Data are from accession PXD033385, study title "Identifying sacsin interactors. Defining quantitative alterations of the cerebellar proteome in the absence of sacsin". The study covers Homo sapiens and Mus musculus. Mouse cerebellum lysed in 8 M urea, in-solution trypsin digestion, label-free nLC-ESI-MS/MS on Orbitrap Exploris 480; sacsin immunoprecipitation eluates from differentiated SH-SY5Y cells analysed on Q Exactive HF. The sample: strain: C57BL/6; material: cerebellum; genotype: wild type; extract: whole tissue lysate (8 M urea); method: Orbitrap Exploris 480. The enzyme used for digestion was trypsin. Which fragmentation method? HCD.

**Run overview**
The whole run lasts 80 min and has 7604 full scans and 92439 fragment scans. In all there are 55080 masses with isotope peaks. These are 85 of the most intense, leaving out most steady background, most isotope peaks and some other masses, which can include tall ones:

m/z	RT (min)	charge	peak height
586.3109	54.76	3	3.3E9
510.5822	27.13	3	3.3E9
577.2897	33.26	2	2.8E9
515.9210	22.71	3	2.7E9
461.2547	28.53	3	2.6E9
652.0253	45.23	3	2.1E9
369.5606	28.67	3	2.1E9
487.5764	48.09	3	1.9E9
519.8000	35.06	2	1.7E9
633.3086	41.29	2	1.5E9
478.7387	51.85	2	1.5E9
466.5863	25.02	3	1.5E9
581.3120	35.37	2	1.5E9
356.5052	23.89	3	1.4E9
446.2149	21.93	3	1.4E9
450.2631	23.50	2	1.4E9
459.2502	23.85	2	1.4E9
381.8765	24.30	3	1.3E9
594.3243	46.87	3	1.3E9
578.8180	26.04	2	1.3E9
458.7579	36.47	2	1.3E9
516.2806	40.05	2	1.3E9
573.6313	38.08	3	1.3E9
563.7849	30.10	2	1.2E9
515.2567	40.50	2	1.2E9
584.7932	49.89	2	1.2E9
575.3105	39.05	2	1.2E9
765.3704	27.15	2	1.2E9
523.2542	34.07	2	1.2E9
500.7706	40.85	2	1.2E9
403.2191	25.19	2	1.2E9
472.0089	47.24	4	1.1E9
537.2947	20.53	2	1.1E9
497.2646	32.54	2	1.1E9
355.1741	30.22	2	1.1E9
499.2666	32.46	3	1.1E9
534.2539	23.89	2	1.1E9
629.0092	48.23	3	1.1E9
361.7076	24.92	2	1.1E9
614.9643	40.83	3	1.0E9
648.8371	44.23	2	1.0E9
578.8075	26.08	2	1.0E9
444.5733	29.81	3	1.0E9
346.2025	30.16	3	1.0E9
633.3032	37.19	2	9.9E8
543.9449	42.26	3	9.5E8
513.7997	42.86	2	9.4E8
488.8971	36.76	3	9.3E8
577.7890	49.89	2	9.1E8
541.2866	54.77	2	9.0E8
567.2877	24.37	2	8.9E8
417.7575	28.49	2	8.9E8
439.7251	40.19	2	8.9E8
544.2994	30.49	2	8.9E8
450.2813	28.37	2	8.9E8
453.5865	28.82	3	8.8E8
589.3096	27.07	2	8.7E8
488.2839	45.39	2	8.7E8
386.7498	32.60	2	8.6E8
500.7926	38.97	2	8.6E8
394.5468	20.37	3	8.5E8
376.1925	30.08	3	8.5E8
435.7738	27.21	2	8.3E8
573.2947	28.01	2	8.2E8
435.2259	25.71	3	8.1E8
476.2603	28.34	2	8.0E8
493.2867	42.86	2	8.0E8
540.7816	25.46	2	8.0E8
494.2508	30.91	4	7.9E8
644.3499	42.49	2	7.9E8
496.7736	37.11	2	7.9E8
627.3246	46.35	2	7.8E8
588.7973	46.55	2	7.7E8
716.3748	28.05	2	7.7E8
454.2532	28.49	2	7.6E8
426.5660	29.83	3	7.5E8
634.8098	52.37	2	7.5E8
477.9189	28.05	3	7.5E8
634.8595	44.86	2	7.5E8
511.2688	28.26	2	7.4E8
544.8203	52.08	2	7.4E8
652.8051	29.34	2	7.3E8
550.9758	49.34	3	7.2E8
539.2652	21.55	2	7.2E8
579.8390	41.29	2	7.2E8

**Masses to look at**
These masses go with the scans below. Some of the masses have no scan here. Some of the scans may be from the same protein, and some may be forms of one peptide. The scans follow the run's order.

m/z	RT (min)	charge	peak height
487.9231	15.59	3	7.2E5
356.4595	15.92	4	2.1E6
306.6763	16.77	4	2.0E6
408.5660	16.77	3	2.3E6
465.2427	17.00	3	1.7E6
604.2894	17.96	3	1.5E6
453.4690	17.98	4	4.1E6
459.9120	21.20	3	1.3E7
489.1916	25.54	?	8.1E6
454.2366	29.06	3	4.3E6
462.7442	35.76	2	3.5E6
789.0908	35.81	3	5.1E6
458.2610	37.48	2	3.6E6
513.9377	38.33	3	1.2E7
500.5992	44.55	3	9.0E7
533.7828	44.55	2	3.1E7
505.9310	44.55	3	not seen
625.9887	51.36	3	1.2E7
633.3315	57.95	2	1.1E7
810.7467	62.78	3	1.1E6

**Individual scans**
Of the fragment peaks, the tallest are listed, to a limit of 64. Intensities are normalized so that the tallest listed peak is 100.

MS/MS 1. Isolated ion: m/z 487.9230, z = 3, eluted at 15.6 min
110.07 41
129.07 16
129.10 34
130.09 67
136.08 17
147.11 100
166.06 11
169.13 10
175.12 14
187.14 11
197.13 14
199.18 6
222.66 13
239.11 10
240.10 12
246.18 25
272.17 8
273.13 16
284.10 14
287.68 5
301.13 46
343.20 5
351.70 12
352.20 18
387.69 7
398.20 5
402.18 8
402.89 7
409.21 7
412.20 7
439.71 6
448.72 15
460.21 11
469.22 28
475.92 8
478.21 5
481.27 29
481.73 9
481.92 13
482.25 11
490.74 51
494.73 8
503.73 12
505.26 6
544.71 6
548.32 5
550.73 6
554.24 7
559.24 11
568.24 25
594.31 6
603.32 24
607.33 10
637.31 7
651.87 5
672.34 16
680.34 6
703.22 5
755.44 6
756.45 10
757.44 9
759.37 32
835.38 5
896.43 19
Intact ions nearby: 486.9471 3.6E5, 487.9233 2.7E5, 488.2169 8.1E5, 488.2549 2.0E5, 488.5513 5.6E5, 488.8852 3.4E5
Leading candidate: QQPVIHSGQTNPR
Confidence: almost certain, 99%
Peak labels: {"175.12": "y1", "272.17": "y2", "672.34": "y6", "759.37": "y7", "896.43": "y8", "448.72": "y8++", "505.26": "y9++", "603.32": "y11++", "352.20": "b6++", "439.71": "y8-H2O++", "594.31": "y11-H2O++", "239.11": "b2-H2O", "240.10": "b2-NH3", "548.32": "b5-H2O", "343.20": "b6-H2O++", "481.92": "prec-H2O+++", "482.25": "prec-NH3+++", "110.07": "Imm-H"}

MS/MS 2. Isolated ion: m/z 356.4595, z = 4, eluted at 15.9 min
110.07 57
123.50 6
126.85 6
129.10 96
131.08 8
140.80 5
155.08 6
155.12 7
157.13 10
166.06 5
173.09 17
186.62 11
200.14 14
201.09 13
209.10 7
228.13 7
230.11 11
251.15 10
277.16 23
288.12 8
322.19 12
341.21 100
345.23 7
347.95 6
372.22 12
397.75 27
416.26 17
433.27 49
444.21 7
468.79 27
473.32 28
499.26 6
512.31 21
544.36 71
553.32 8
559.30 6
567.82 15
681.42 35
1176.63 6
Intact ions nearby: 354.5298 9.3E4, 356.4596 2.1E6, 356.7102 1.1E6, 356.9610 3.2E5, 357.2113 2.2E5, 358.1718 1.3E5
Leading candidate: AKAESAALHAGLRK
Confidence: almost certain, 99%
Peak labels: {"473.32": "y4", "544.36": "y5", "681.42": "y6", "341.21": "y6++", "397.75": "y7++", "433.27": "y8++", "468.79": "y9++", "512.31": "y10++", "200.14": "b2", "129.10": "y1-H2O", "567.82": "y11-H2O++", "173.09": "internal AE-CO", "201.09": "internal AE", "209.10": "internal HA", "230.11": "internal SAA", "251.15": "internal LH", "322.19": "internal ALH", "110.07": "Imm-H"}

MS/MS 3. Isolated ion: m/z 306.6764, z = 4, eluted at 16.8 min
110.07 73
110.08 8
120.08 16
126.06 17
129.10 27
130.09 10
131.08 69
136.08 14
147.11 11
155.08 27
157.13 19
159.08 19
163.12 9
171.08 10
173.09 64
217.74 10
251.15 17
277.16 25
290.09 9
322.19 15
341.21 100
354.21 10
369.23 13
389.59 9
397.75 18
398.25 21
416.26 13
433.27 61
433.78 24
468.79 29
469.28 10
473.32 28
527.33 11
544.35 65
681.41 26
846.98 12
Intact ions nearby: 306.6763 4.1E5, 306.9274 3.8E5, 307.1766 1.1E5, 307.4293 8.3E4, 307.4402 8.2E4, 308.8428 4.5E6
Against scan 2, this peptide measures about 199.13 Da lighter. The peaks in common include that scan's y4, y5, y6, y6++, y7++, y8++ and y9++.
Leading candidate: AESAALHAGLRK
Confidence: almost certain, 99%
Peak labels: {"147.11": "y1", "473.32": "y4", "544.35": "y5", "681.41": "y6", "341.21": "y6++", "397.75": "y7++", "433.27": "y8++", "468.79": "y9++", "129.10": "y1-H2O", "130.09": "y1-NH3", "527.33": "y5-NH3", "173.09": "a2", "131.08": "internal SA-CO", "159.08": "internal SA", "251.15": "internal LH", "322.19": "internal ALH", "110.07": "Imm-H"}

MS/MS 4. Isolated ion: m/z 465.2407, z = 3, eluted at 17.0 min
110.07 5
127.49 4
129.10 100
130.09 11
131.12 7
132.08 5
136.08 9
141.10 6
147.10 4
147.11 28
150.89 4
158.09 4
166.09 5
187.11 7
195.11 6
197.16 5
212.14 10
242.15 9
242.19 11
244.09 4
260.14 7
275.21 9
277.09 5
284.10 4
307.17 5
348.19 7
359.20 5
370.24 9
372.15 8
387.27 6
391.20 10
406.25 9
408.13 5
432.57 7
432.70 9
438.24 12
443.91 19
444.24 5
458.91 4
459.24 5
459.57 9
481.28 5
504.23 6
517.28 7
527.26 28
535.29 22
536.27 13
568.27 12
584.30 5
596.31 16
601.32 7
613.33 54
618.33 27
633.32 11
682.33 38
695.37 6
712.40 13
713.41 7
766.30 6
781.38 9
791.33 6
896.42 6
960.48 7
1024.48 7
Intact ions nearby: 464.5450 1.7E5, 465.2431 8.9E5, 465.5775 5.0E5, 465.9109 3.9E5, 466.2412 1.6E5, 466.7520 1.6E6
Leading candidate: KLQQDVM[+15.9949]EMKK
Confidence: highly likely, 90%
Peak labels: {"147.11": "y1", "275.21": "y2", "406.25": "y3", "535.29": "y4", "682.33": "y5", "391.20": "y6++", "896.42": "y7", "1024.48": "y8", "633.32": "y10++", "242.19": "b2", "370.24": "b3", "613.33": "b5", "307.17": "b5++", "712.40": "b6", "129.10": "y1-H2O", "130.09": "y1-NH3", "517.28": "y4-H2O", "618.33": "y5-CH4SO", "359.20": "y6-CH4SO++", "960.48": "y8-CH4SO", "504.23": "y8-NH3++", "568.27": "y9-NH3++", "601.32": "y10-CH4SO++", "481.28": "b4-NH3", "596.31": "b5-NH3", "695.37": "b6-NH3", "348.19": "b6-NH3++", "443.91": "prec-CH4SO+++", "459.24": "prec-H2O+++", "459.57": "prec-NH3+++", "242.15": "internal LQ", "244.09": "internal QD", "260.14": "internal MK", "277.09": "internal M[+15.9949]E", "372.15": "internal QQD", "408.13": "internal M[+15.9949]EM"}

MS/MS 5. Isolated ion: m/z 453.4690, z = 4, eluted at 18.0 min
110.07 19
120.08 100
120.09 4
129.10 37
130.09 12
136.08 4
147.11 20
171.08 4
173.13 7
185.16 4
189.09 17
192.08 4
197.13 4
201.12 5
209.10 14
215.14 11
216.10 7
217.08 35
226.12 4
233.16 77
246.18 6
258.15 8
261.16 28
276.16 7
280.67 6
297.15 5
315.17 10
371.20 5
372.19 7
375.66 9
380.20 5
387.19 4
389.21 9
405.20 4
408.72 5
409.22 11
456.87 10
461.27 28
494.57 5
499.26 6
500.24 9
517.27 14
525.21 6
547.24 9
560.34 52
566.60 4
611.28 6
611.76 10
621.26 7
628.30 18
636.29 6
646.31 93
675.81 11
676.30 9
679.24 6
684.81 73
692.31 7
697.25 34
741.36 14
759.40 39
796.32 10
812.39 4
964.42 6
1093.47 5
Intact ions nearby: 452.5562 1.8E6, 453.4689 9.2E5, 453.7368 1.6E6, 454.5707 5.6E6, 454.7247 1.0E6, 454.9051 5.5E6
Leading candidate: ISEIPNRDGHATDEEK
Confidence: almost certain, 99%
Peak labels: {"147.11": "y1", "276.16": "y2", "405.20": "y3", "621.26": "y5", "692.31": "y6", "636.29": "y11++", "684.81": "y12++", "456.87": "y12+++", "741.36": "y13++", "494.57": "y13+++", "566.60": "y15+++", "201.12": "b2", "646.31": "b12++", "129.10": "y1-H2O", "130.09": "y1-NH3", "258.15": "y2-H2O", "387.19": "y3-H2O", "675.81": "y12-H2O++", "676.30": "y12-NH3++", "173.13": "a2", "110.07": "Imm-H"}
Further peaks fit a co-eluting peptide: AHSDGGDGVVSQVK [z=3] - b2 209.10, y2 246.18, y4 461.27, b6 525.21, y5 560.34, b8 697.25, b9 796.32

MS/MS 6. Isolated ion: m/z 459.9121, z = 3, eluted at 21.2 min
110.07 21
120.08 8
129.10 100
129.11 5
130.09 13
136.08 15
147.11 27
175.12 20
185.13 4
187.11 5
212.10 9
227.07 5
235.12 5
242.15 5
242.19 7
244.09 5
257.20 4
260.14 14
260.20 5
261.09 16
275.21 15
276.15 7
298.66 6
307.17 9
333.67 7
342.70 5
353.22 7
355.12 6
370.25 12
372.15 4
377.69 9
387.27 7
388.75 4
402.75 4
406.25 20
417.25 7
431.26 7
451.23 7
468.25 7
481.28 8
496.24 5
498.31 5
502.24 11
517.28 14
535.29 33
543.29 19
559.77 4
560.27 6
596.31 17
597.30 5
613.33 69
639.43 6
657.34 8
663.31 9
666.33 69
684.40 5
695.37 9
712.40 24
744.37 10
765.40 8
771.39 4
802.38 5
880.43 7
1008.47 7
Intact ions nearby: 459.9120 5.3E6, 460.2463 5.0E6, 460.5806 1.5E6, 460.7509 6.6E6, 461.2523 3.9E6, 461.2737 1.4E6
Relative to scan 4, this peptide measures about 15.99 Da lighter. Shared peaks include scan 4's b2, b5, b5++, b6, y1, y2, y3 and y4. Moved by the same mass: scan 4's y5 to 666.33, y7 to 880.43.
Leading candidate: KLQQDVMEMKK
Confidence: almost certain, 99%
Peak labels: {"147.11": "y1", "275.21": "y2", "406.25": "y3", "535.29": "y4", "666.33": "y5", "333.67": "y5++", "765.40": "y6", "880.43": "y7", "242.19": "b2", "613.33": "b5", "307.17": "b5++", "712.40": "b6", "129.10": "y1-H2O", "130.09": "y1-NH3", "257.20": "y2-H2O", "517.28": "y4-H2O", "496.24": "y8-NH3++", "559.77": "y9-H2O++", "560.27": "y9-NH3++", "353.22": "b3-NH3", "481.28": "b4-NH3", "596.31": "b5-NH3", "298.66": "b5-NH3++", "695.37": "b6-NH3", "684.40": "a6", "242.15": "internal LQ", "244.09": "internal QD", "260.14": "internal MK", "261.09": "internal ME", "372.15": "internal QQD"}

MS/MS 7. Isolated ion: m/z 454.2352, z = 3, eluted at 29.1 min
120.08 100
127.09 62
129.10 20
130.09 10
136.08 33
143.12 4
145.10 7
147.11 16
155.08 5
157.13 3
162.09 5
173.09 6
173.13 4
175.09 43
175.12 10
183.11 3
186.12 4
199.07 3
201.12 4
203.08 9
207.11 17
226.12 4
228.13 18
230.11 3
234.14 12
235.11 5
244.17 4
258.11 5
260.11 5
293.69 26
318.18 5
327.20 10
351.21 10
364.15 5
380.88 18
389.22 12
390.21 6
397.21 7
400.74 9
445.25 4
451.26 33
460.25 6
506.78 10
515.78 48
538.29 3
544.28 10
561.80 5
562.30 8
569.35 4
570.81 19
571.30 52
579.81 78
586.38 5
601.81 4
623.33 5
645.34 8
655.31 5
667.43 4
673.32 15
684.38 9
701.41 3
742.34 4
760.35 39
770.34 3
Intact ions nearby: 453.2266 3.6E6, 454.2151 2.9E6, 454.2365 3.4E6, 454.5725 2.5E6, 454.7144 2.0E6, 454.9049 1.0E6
Leading candidate: AMQETVDALRAR
Confidence: highly likely, 90%
Peak labels: {"175.12": "y1", "586.38": "y5", "293.69": "y5++", "701.41": "y6", "351.21": "y6++", "400.74": "y7++", "451.26": "y8++", "515.78": "y9++", "579.81": "y10++", "645.34": "y11++", "203.08": "b2", "569.35": "y5-NH3", "684.38": "y6-NH3", "506.78": "y9-H2O++", "570.81": "y10-H2O++", "571.30": "y10-NH3++", "175.09": "a2", "173.13": "internal TV-CO", "183.11": "internal TV-H2O", "201.12": "internal TV", "230.11": "internal QE-CO", "258.11": "internal QE", "260.11": "internal MQ"}
Further peaks fit a co-eluting peptide: FSEFYSK [z=2] - y1 147.11, y2 234.14, b2 235.11, b3 364.15, y3 397.21, y4 544.28, y5 673.32, y6 760.35

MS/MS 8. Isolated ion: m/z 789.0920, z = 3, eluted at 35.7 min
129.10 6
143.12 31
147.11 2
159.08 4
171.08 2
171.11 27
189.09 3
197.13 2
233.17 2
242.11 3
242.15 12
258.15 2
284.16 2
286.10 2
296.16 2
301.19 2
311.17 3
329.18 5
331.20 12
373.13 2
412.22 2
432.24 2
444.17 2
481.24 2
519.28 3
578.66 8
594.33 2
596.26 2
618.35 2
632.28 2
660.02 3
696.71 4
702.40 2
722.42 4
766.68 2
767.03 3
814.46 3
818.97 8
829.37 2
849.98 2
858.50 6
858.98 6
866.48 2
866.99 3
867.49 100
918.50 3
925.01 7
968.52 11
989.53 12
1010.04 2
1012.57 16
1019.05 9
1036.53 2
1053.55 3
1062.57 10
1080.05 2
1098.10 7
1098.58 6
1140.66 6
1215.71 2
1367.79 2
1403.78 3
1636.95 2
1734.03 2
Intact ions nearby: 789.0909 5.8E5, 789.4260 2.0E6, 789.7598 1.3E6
Leading candidate: GIASTSDPPTANIKPTPVVSTPSK
Confidence: almost certain, 99%
Peak labels: {"147.11": "y1", "331.20": "y3", "432.24": "y4", "519.28": "y5", "618.35": "y6", "814.46": "y8", "1012.57": "y10", "1140.66": "y11", "1367.79": "y13", "1636.95": "y16", "818.97": "y16++", "867.49": "y17++", "925.01": "y18++", "968.52": "y19++", "1019.05": "y20++", "1062.57": "y21++", "1098.10": "y22++", "171.11": "b2", "242.15": "b3", "329.18": "b4", "632.28": "b7", "129.10": "y1-H2O", "858.50": "y17-H2O++", "858.98": "y17-NH3++", "1010.04": "y20-H2O++", "1053.55": "y21-H2O++", "311.17": "b4-H2O", "412.22": "b5-H2O", "143.12": "a2", "159.08": "internal AS", "171.08": "internal ST-H2O", "189.09": "internal ST", "197.13": "internal PV", "296.16": "internal PPT", "481.24": "internal PPTAN", "594.33": "internal PPTANI"}

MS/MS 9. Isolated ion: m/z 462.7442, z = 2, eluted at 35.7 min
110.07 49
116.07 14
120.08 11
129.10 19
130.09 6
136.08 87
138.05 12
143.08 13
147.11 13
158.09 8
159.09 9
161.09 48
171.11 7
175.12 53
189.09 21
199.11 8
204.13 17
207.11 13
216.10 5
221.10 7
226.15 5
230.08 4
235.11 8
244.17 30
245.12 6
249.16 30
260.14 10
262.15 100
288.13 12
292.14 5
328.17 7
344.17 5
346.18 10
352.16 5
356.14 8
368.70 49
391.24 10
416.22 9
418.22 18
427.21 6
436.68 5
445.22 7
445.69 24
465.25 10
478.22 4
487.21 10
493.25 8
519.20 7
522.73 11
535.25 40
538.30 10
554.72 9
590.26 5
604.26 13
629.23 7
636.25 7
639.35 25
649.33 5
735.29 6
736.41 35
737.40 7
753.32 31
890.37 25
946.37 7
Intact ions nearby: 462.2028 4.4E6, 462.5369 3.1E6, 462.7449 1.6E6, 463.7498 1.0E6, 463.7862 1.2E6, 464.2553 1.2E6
Leading candidate: TSPTFFPK
Confidence: almost certain, 99%
Peak labels: {"147.11": "y1", "244.17": "y2", "391.24": "y3", "538.30": "y4", "639.35": "y5", "368.70": "y6++", "189.09": "b2", "129.10": "y1-H2O", "130.09": "y1-NH3", "226.15": "y2-H2O", "161.09": "a2", "346.18": "internal PTF", "493.25": "internal PTFF", "120.08": "Imm-F"}

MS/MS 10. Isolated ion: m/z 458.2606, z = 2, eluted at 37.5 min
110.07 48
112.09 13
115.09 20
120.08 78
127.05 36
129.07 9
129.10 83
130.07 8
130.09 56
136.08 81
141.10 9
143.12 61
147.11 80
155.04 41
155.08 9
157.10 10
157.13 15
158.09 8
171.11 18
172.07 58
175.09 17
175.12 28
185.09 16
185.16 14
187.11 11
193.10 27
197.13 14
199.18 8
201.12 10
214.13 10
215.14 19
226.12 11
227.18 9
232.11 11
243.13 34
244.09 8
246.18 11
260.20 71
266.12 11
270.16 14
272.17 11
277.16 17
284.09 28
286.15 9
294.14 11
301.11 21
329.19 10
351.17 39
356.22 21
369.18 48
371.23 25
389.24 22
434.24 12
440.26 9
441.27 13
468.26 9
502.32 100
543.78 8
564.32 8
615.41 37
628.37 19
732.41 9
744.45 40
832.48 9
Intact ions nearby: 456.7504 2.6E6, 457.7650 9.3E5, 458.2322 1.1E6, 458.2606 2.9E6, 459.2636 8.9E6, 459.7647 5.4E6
Leading candidate: GNEILELK
Confidence: almost certain, 99%
Peak labels: {"147.11": "y1", "260.20": "y2", "389.24": "y3", "502.32": "y4", "615.41": "y5", "744.45": "y6", "172.07": "b2", "301.11": "b3", "129.10": "y1-H2O", "130.09": "y1-NH3", "371.23": "y3-H2O", "155.04": "b2-NH3", "284.09": "b3-NH3", "356.22": "internal EIL"}

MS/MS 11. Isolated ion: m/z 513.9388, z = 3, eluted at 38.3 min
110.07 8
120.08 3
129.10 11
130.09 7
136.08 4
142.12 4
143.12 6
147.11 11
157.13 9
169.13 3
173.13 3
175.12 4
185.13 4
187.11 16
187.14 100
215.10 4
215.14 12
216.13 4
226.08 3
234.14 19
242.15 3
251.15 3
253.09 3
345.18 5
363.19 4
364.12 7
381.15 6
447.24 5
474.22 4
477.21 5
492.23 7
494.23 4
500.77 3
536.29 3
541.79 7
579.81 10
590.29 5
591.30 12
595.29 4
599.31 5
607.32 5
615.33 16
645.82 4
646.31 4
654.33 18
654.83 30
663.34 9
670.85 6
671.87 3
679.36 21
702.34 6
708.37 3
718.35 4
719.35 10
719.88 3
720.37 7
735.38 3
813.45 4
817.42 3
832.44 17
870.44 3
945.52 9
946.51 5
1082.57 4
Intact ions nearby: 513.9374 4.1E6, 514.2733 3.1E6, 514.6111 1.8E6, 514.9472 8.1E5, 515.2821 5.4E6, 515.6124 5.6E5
Leading candidate: TIQDHLLQVEESK
Confidence: almost certain, 99%
Peak labels: {"147.11": "y1", "234.14": "y2", "363.19": "y3", "492.23": "y4", "591.30": "y5", "719.35": "y6", "832.44": "y7", "945.52": "y8", "1082.57": "y9", "541.79": "y9++", "599.31": "y10++", "663.34": "y11++", "719.88": "y12++", "215.14": "b2", "595.29": "b5", "708.37": "b6", "129.10": "y1-H2O", "130.09": "y1-NH3", "216.13": "y2-H2O", "345.18": "y3-H2O", "474.22": "y4-H2O", "654.33": "y11-H2O++", "654.83": "y11-NH3++", "187.14": "a2", "242.15": "internal IQ", "251.15": "internal HL", "253.09": "internal DH", "381.15": "internal QDH", "110.07": "Imm-H"}

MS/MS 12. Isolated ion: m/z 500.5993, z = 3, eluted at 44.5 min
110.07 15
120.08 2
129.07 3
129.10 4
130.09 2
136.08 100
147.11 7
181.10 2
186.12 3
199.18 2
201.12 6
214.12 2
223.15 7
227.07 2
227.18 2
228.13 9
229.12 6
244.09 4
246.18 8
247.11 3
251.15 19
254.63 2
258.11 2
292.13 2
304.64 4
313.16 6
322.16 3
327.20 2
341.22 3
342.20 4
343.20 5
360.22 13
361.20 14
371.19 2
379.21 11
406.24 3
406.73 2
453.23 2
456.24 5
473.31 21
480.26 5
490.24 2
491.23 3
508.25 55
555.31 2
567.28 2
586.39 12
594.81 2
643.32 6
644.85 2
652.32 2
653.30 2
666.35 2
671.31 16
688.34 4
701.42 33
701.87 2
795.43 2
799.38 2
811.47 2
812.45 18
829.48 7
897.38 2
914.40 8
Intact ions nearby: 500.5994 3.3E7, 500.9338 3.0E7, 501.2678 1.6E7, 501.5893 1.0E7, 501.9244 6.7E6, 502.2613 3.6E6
Leading candidate: HLQEYQDLLNVK
Confidence: almost certain, 99%
Peak labels: {"147.11": "y1", "246.18": "y2", "360.22": "y3", "473.31": "y4", "586.39": "y5", "701.42": "y6", "829.48": "y7", "251.15": "b2", "379.21": "b3", "508.25": "b4", "254.63": "b4++", "671.31": "b5", "799.38": "b6", "914.40": "b7", "129.10": "y1-H2O", "130.09": "y1-NH3", "343.20": "y3-NH3", "811.47": "y7-H2O", "812.45": "y7-NH3", "406.24": "y7-H2O++", "361.20": "b3-H2O", "490.24": "b4-H2O", "491.23": "b4-NH3", "653.30": "b5-H2O", "223.15": "a2", "480.26": "a4", "643.32": "a5", "186.12": "internal NV-CO", "199.18": "internal LL-CO", "201.12": "internal DL-CO", "214.12": "internal NV", "227.18": "internal LL", "228.13": "internal LN", "229.12": "internal DL", "244.09": "internal QD", "258.11": "internal QE", "292.13": "internal YQ", "327.20": "internal LNV", "341.22": "internal LLN", "342.20": "internal DLL", "371.19": "internal LQE", "456.24": "internal DLLN", "110.07": "Imm-H", "136.08": "Imm-Y"}

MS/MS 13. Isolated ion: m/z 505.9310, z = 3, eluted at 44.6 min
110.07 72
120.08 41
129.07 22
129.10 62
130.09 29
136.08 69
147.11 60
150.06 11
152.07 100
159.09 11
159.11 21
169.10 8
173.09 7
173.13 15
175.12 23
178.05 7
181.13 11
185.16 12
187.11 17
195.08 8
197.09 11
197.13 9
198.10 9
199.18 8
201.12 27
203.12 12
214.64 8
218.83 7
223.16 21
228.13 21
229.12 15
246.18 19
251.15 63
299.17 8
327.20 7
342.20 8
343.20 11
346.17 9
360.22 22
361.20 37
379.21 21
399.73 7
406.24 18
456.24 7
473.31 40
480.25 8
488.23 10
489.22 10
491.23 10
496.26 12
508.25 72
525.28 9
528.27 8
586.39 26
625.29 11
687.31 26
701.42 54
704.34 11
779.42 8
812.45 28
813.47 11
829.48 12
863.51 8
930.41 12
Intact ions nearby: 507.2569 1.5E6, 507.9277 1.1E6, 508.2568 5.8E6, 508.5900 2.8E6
Leading candidate: unassigned

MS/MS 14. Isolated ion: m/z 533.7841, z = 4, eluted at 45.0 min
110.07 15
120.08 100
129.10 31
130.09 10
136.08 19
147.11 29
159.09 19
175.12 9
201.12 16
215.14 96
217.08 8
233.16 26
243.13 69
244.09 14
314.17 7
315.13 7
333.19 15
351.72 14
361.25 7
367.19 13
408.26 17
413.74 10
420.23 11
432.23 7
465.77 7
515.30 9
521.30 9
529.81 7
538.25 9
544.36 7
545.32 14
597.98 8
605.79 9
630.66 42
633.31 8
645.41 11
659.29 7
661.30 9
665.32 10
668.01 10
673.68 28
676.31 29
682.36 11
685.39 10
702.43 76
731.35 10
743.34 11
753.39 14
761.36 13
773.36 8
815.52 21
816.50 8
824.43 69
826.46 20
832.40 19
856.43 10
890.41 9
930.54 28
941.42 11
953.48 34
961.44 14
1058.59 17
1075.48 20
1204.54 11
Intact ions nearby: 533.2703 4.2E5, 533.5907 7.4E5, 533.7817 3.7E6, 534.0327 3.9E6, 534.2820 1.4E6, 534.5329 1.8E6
Leading candidate: LEVERDNFAQDLGTLRQK
Confidence: almost certain, 99%
Peak labels: {"147.11": "y1", "544.36": "y4", "645.41": "y5", "702.43": "y6", "351.72": "y6++", "815.52": "y7", "408.26": "y7++", "930.54": "y8", "465.77": "y8++", "1058.59": "y9", "529.81": "y9++", "753.39": "y13++", "630.66": "y16+++", "673.68": "y17+++", "243.13": "b2", "314.17": "b5++", "856.43": "b7", "129.10": "y1-H2O", "130.09": "y1-NH3", "685.39": "y6-NH3", "521.30": "y9-NH3++", "215.14": "a2", "244.09": "internal QD", "315.13": "internal AQD", "120.08": "Imm-F"}

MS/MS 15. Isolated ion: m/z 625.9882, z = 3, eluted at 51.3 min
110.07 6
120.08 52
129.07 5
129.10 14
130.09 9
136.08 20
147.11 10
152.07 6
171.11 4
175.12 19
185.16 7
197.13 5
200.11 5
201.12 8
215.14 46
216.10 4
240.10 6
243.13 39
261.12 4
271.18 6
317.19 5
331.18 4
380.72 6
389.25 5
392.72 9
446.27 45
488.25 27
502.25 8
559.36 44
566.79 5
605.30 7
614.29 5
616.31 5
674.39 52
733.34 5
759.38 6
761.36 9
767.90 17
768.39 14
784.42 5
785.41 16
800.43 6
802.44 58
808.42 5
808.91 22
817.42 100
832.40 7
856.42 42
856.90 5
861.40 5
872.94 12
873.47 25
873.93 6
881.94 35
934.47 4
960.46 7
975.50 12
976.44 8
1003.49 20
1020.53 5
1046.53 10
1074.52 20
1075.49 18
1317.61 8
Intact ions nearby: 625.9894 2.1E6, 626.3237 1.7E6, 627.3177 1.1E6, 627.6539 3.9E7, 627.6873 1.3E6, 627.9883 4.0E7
Relative to scan 14, the neutral mass is about 256.16 Da lighter. Recurring here: scan 14's b2 and b7. Shifted by that mass: that scan's y6 to 446.27 (y4 here), y7 to 559.36 (y5 here), y9 to 802.44 (y7 here).
Leading candidate: LEVERDNFAQDLGTLR
Confidence: almost certain, 99%
Peak labels: {"175.12": "y1", "389.25": "y3", "446.27": "y4", "559.36": "y5", "674.39": "y6", "802.44": "y7", "873.47": "y8", "1020.53": "y9", "767.90": "y13++", "817.42": "y14++", "881.94": "y15++", "243.13": "b2", "856.42": "b7", "1003.49": "b8", "502.25": "b8++", "1074.52": "b9", "1317.61": "b11", "271.18": "y2-NH3", "785.41": "y7-NH3", "392.72": "y7-H2O++", "616.31": "y11-H2O++", "759.38": "y13-NH3++", "808.42": "y14-H2O++", "808.91": "y14-NH3++", "872.94": "y15-H2O++", "215.14": "a2", "975.50": "a8", "1046.53": "a9", "171.11": "internal LG", "200.11": "internal AQ", "120.08": "Imm-F"}

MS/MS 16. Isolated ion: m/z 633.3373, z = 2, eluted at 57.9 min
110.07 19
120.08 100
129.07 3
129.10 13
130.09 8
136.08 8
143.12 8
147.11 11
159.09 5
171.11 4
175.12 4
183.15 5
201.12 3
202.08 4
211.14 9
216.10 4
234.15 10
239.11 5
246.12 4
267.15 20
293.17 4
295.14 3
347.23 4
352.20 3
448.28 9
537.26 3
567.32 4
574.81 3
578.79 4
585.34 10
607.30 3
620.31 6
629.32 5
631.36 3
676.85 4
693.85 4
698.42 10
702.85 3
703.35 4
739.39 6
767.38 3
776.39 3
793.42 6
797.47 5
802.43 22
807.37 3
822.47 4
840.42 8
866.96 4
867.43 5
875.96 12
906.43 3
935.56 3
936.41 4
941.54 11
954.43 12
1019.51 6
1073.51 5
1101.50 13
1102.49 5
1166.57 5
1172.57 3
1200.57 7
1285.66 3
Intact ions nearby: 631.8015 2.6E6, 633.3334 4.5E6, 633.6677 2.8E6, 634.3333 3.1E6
Leading candidate: NSELFQSLISK
Confidence: almost certain, 99%
Peak labels: {"147.11": "y1", "234.15": "y2", "347.23": "y3", "822.47": "y7", "935.56": "y8", "202.08": "b2", "129.10": "y1-H2O", "130.09": "y1-NH3", "120.08": "Imm-F"}

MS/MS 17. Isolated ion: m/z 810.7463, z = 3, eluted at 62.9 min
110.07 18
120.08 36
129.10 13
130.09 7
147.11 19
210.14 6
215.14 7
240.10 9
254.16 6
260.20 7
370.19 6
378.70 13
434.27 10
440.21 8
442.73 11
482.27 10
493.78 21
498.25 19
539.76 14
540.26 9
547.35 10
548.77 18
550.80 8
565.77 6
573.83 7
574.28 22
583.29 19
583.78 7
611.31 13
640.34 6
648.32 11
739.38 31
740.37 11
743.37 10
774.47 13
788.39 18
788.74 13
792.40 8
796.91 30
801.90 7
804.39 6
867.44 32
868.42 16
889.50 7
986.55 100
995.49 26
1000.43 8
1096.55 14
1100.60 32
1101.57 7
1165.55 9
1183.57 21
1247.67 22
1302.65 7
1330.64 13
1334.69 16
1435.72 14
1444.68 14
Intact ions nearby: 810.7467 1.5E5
Leading candidate: RPLDEQQQTSFNPDNIISSLK
Confidence: almost certain, 99%
Peak labels: {"147.11": "y1", "260.20": "y2", "434.27": "y4", "547.35": "y5", "774.47": "y7", "889.50": "y8", "986.55": "y9", "493.78": "y9++", "1100.60": "y10", "550.80": "y10++", "1247.67": "y11", "1334.69": "y12", "1435.72": "y13", "254.16": "b2", "482.27": "b4", "611.31": "b5", "739.38": "b6", "370.19": "b6++", "867.44": "b7", "995.49": "b8", "498.25": "b8++", "1096.55": "b9", "548.77": "b9++", "1183.57": "b10", "1330.64": "b11", "1444.68": "b12", "129.10": "y1-H2O", "130.09": "y1-NH3", "539.76": "b9-H2O++", "540.26": "b9-NH3++", "1165.55": "b10-H2O", "583.29": "b10-H2O++", "583.78": "b10-NH3++", "1302.65": "a11", "440.21": "internal PDNI", "120.08": "Imm-F"}

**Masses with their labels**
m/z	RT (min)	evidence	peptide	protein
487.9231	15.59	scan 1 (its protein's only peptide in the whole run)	QQPVIHSGQTNPR	Ppdpf (rests on one peptide)
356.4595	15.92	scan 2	AKAESAALHAGLRK	Tacc1
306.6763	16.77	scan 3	AESAALHAGLRK	Tacc1
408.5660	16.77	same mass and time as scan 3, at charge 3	AESAALHAGLRK	Tacc1
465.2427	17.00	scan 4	KLQQDVM[+15.9949]EMKK	Kif21a
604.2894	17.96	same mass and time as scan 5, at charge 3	ISEIPNRDGHATDEEK	Tacc1
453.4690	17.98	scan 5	ISEIPNRDGHATDEEK	Tacc1
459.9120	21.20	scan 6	KLQQDVMEMKK	Kif21a
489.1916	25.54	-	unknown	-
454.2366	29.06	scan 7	AMQETVDALRAR	Kif21a
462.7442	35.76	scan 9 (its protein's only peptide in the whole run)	TSPTFFPK	Gaa (rests on one peptide)
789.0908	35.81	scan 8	GIASTSDPPTANIKPTPVVSTPSK	Tpr
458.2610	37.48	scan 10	GNEILELK	Tpr
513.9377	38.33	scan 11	TIQDHLLQVEESK	Tpr
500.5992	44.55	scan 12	HLQEYQDLLNVK	Gfap
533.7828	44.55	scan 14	LEVERDNFAQDLGTLRQK	Gfap
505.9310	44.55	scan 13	unknown	-
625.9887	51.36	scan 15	LEVERDNFAQDLGTLR	Gfap
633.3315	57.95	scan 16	NSELFQSLISK	Kctd8
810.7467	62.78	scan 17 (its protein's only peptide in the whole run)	RPLDEQQQTSFNPDNIISSLK	Tgfbrap1 (rests on one peptide)

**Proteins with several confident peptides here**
- Scans 2, 3 and 5: 3 peptides of Transforming acidic coiled-coil-containing protein 1 (Tacc1, Q6Y685). These scans cover residues 490-505 and 724-737 of its 774 residues.
- Scans 4, 6 and 7: 2 peptides of Kinesin-like protein KIF21A (Kif21a, Q9QXL2). These scans cover residues 441-452 and 760-770 of its 1672 residues.
- Scans 8, 10 and 11: 3 peptides of Nucleoprotein TPR (Tpr, F6ZDS4). These scans cover residues 290-297, 397-409 and 1727-1750 of its 2431 residues.
- Scans 12, 14 and 15: 3 peptides of Glial fibrillary acidic protein (Gfap, P03995). These scans cover residues 134-151 and 342-353 of its 430 residues.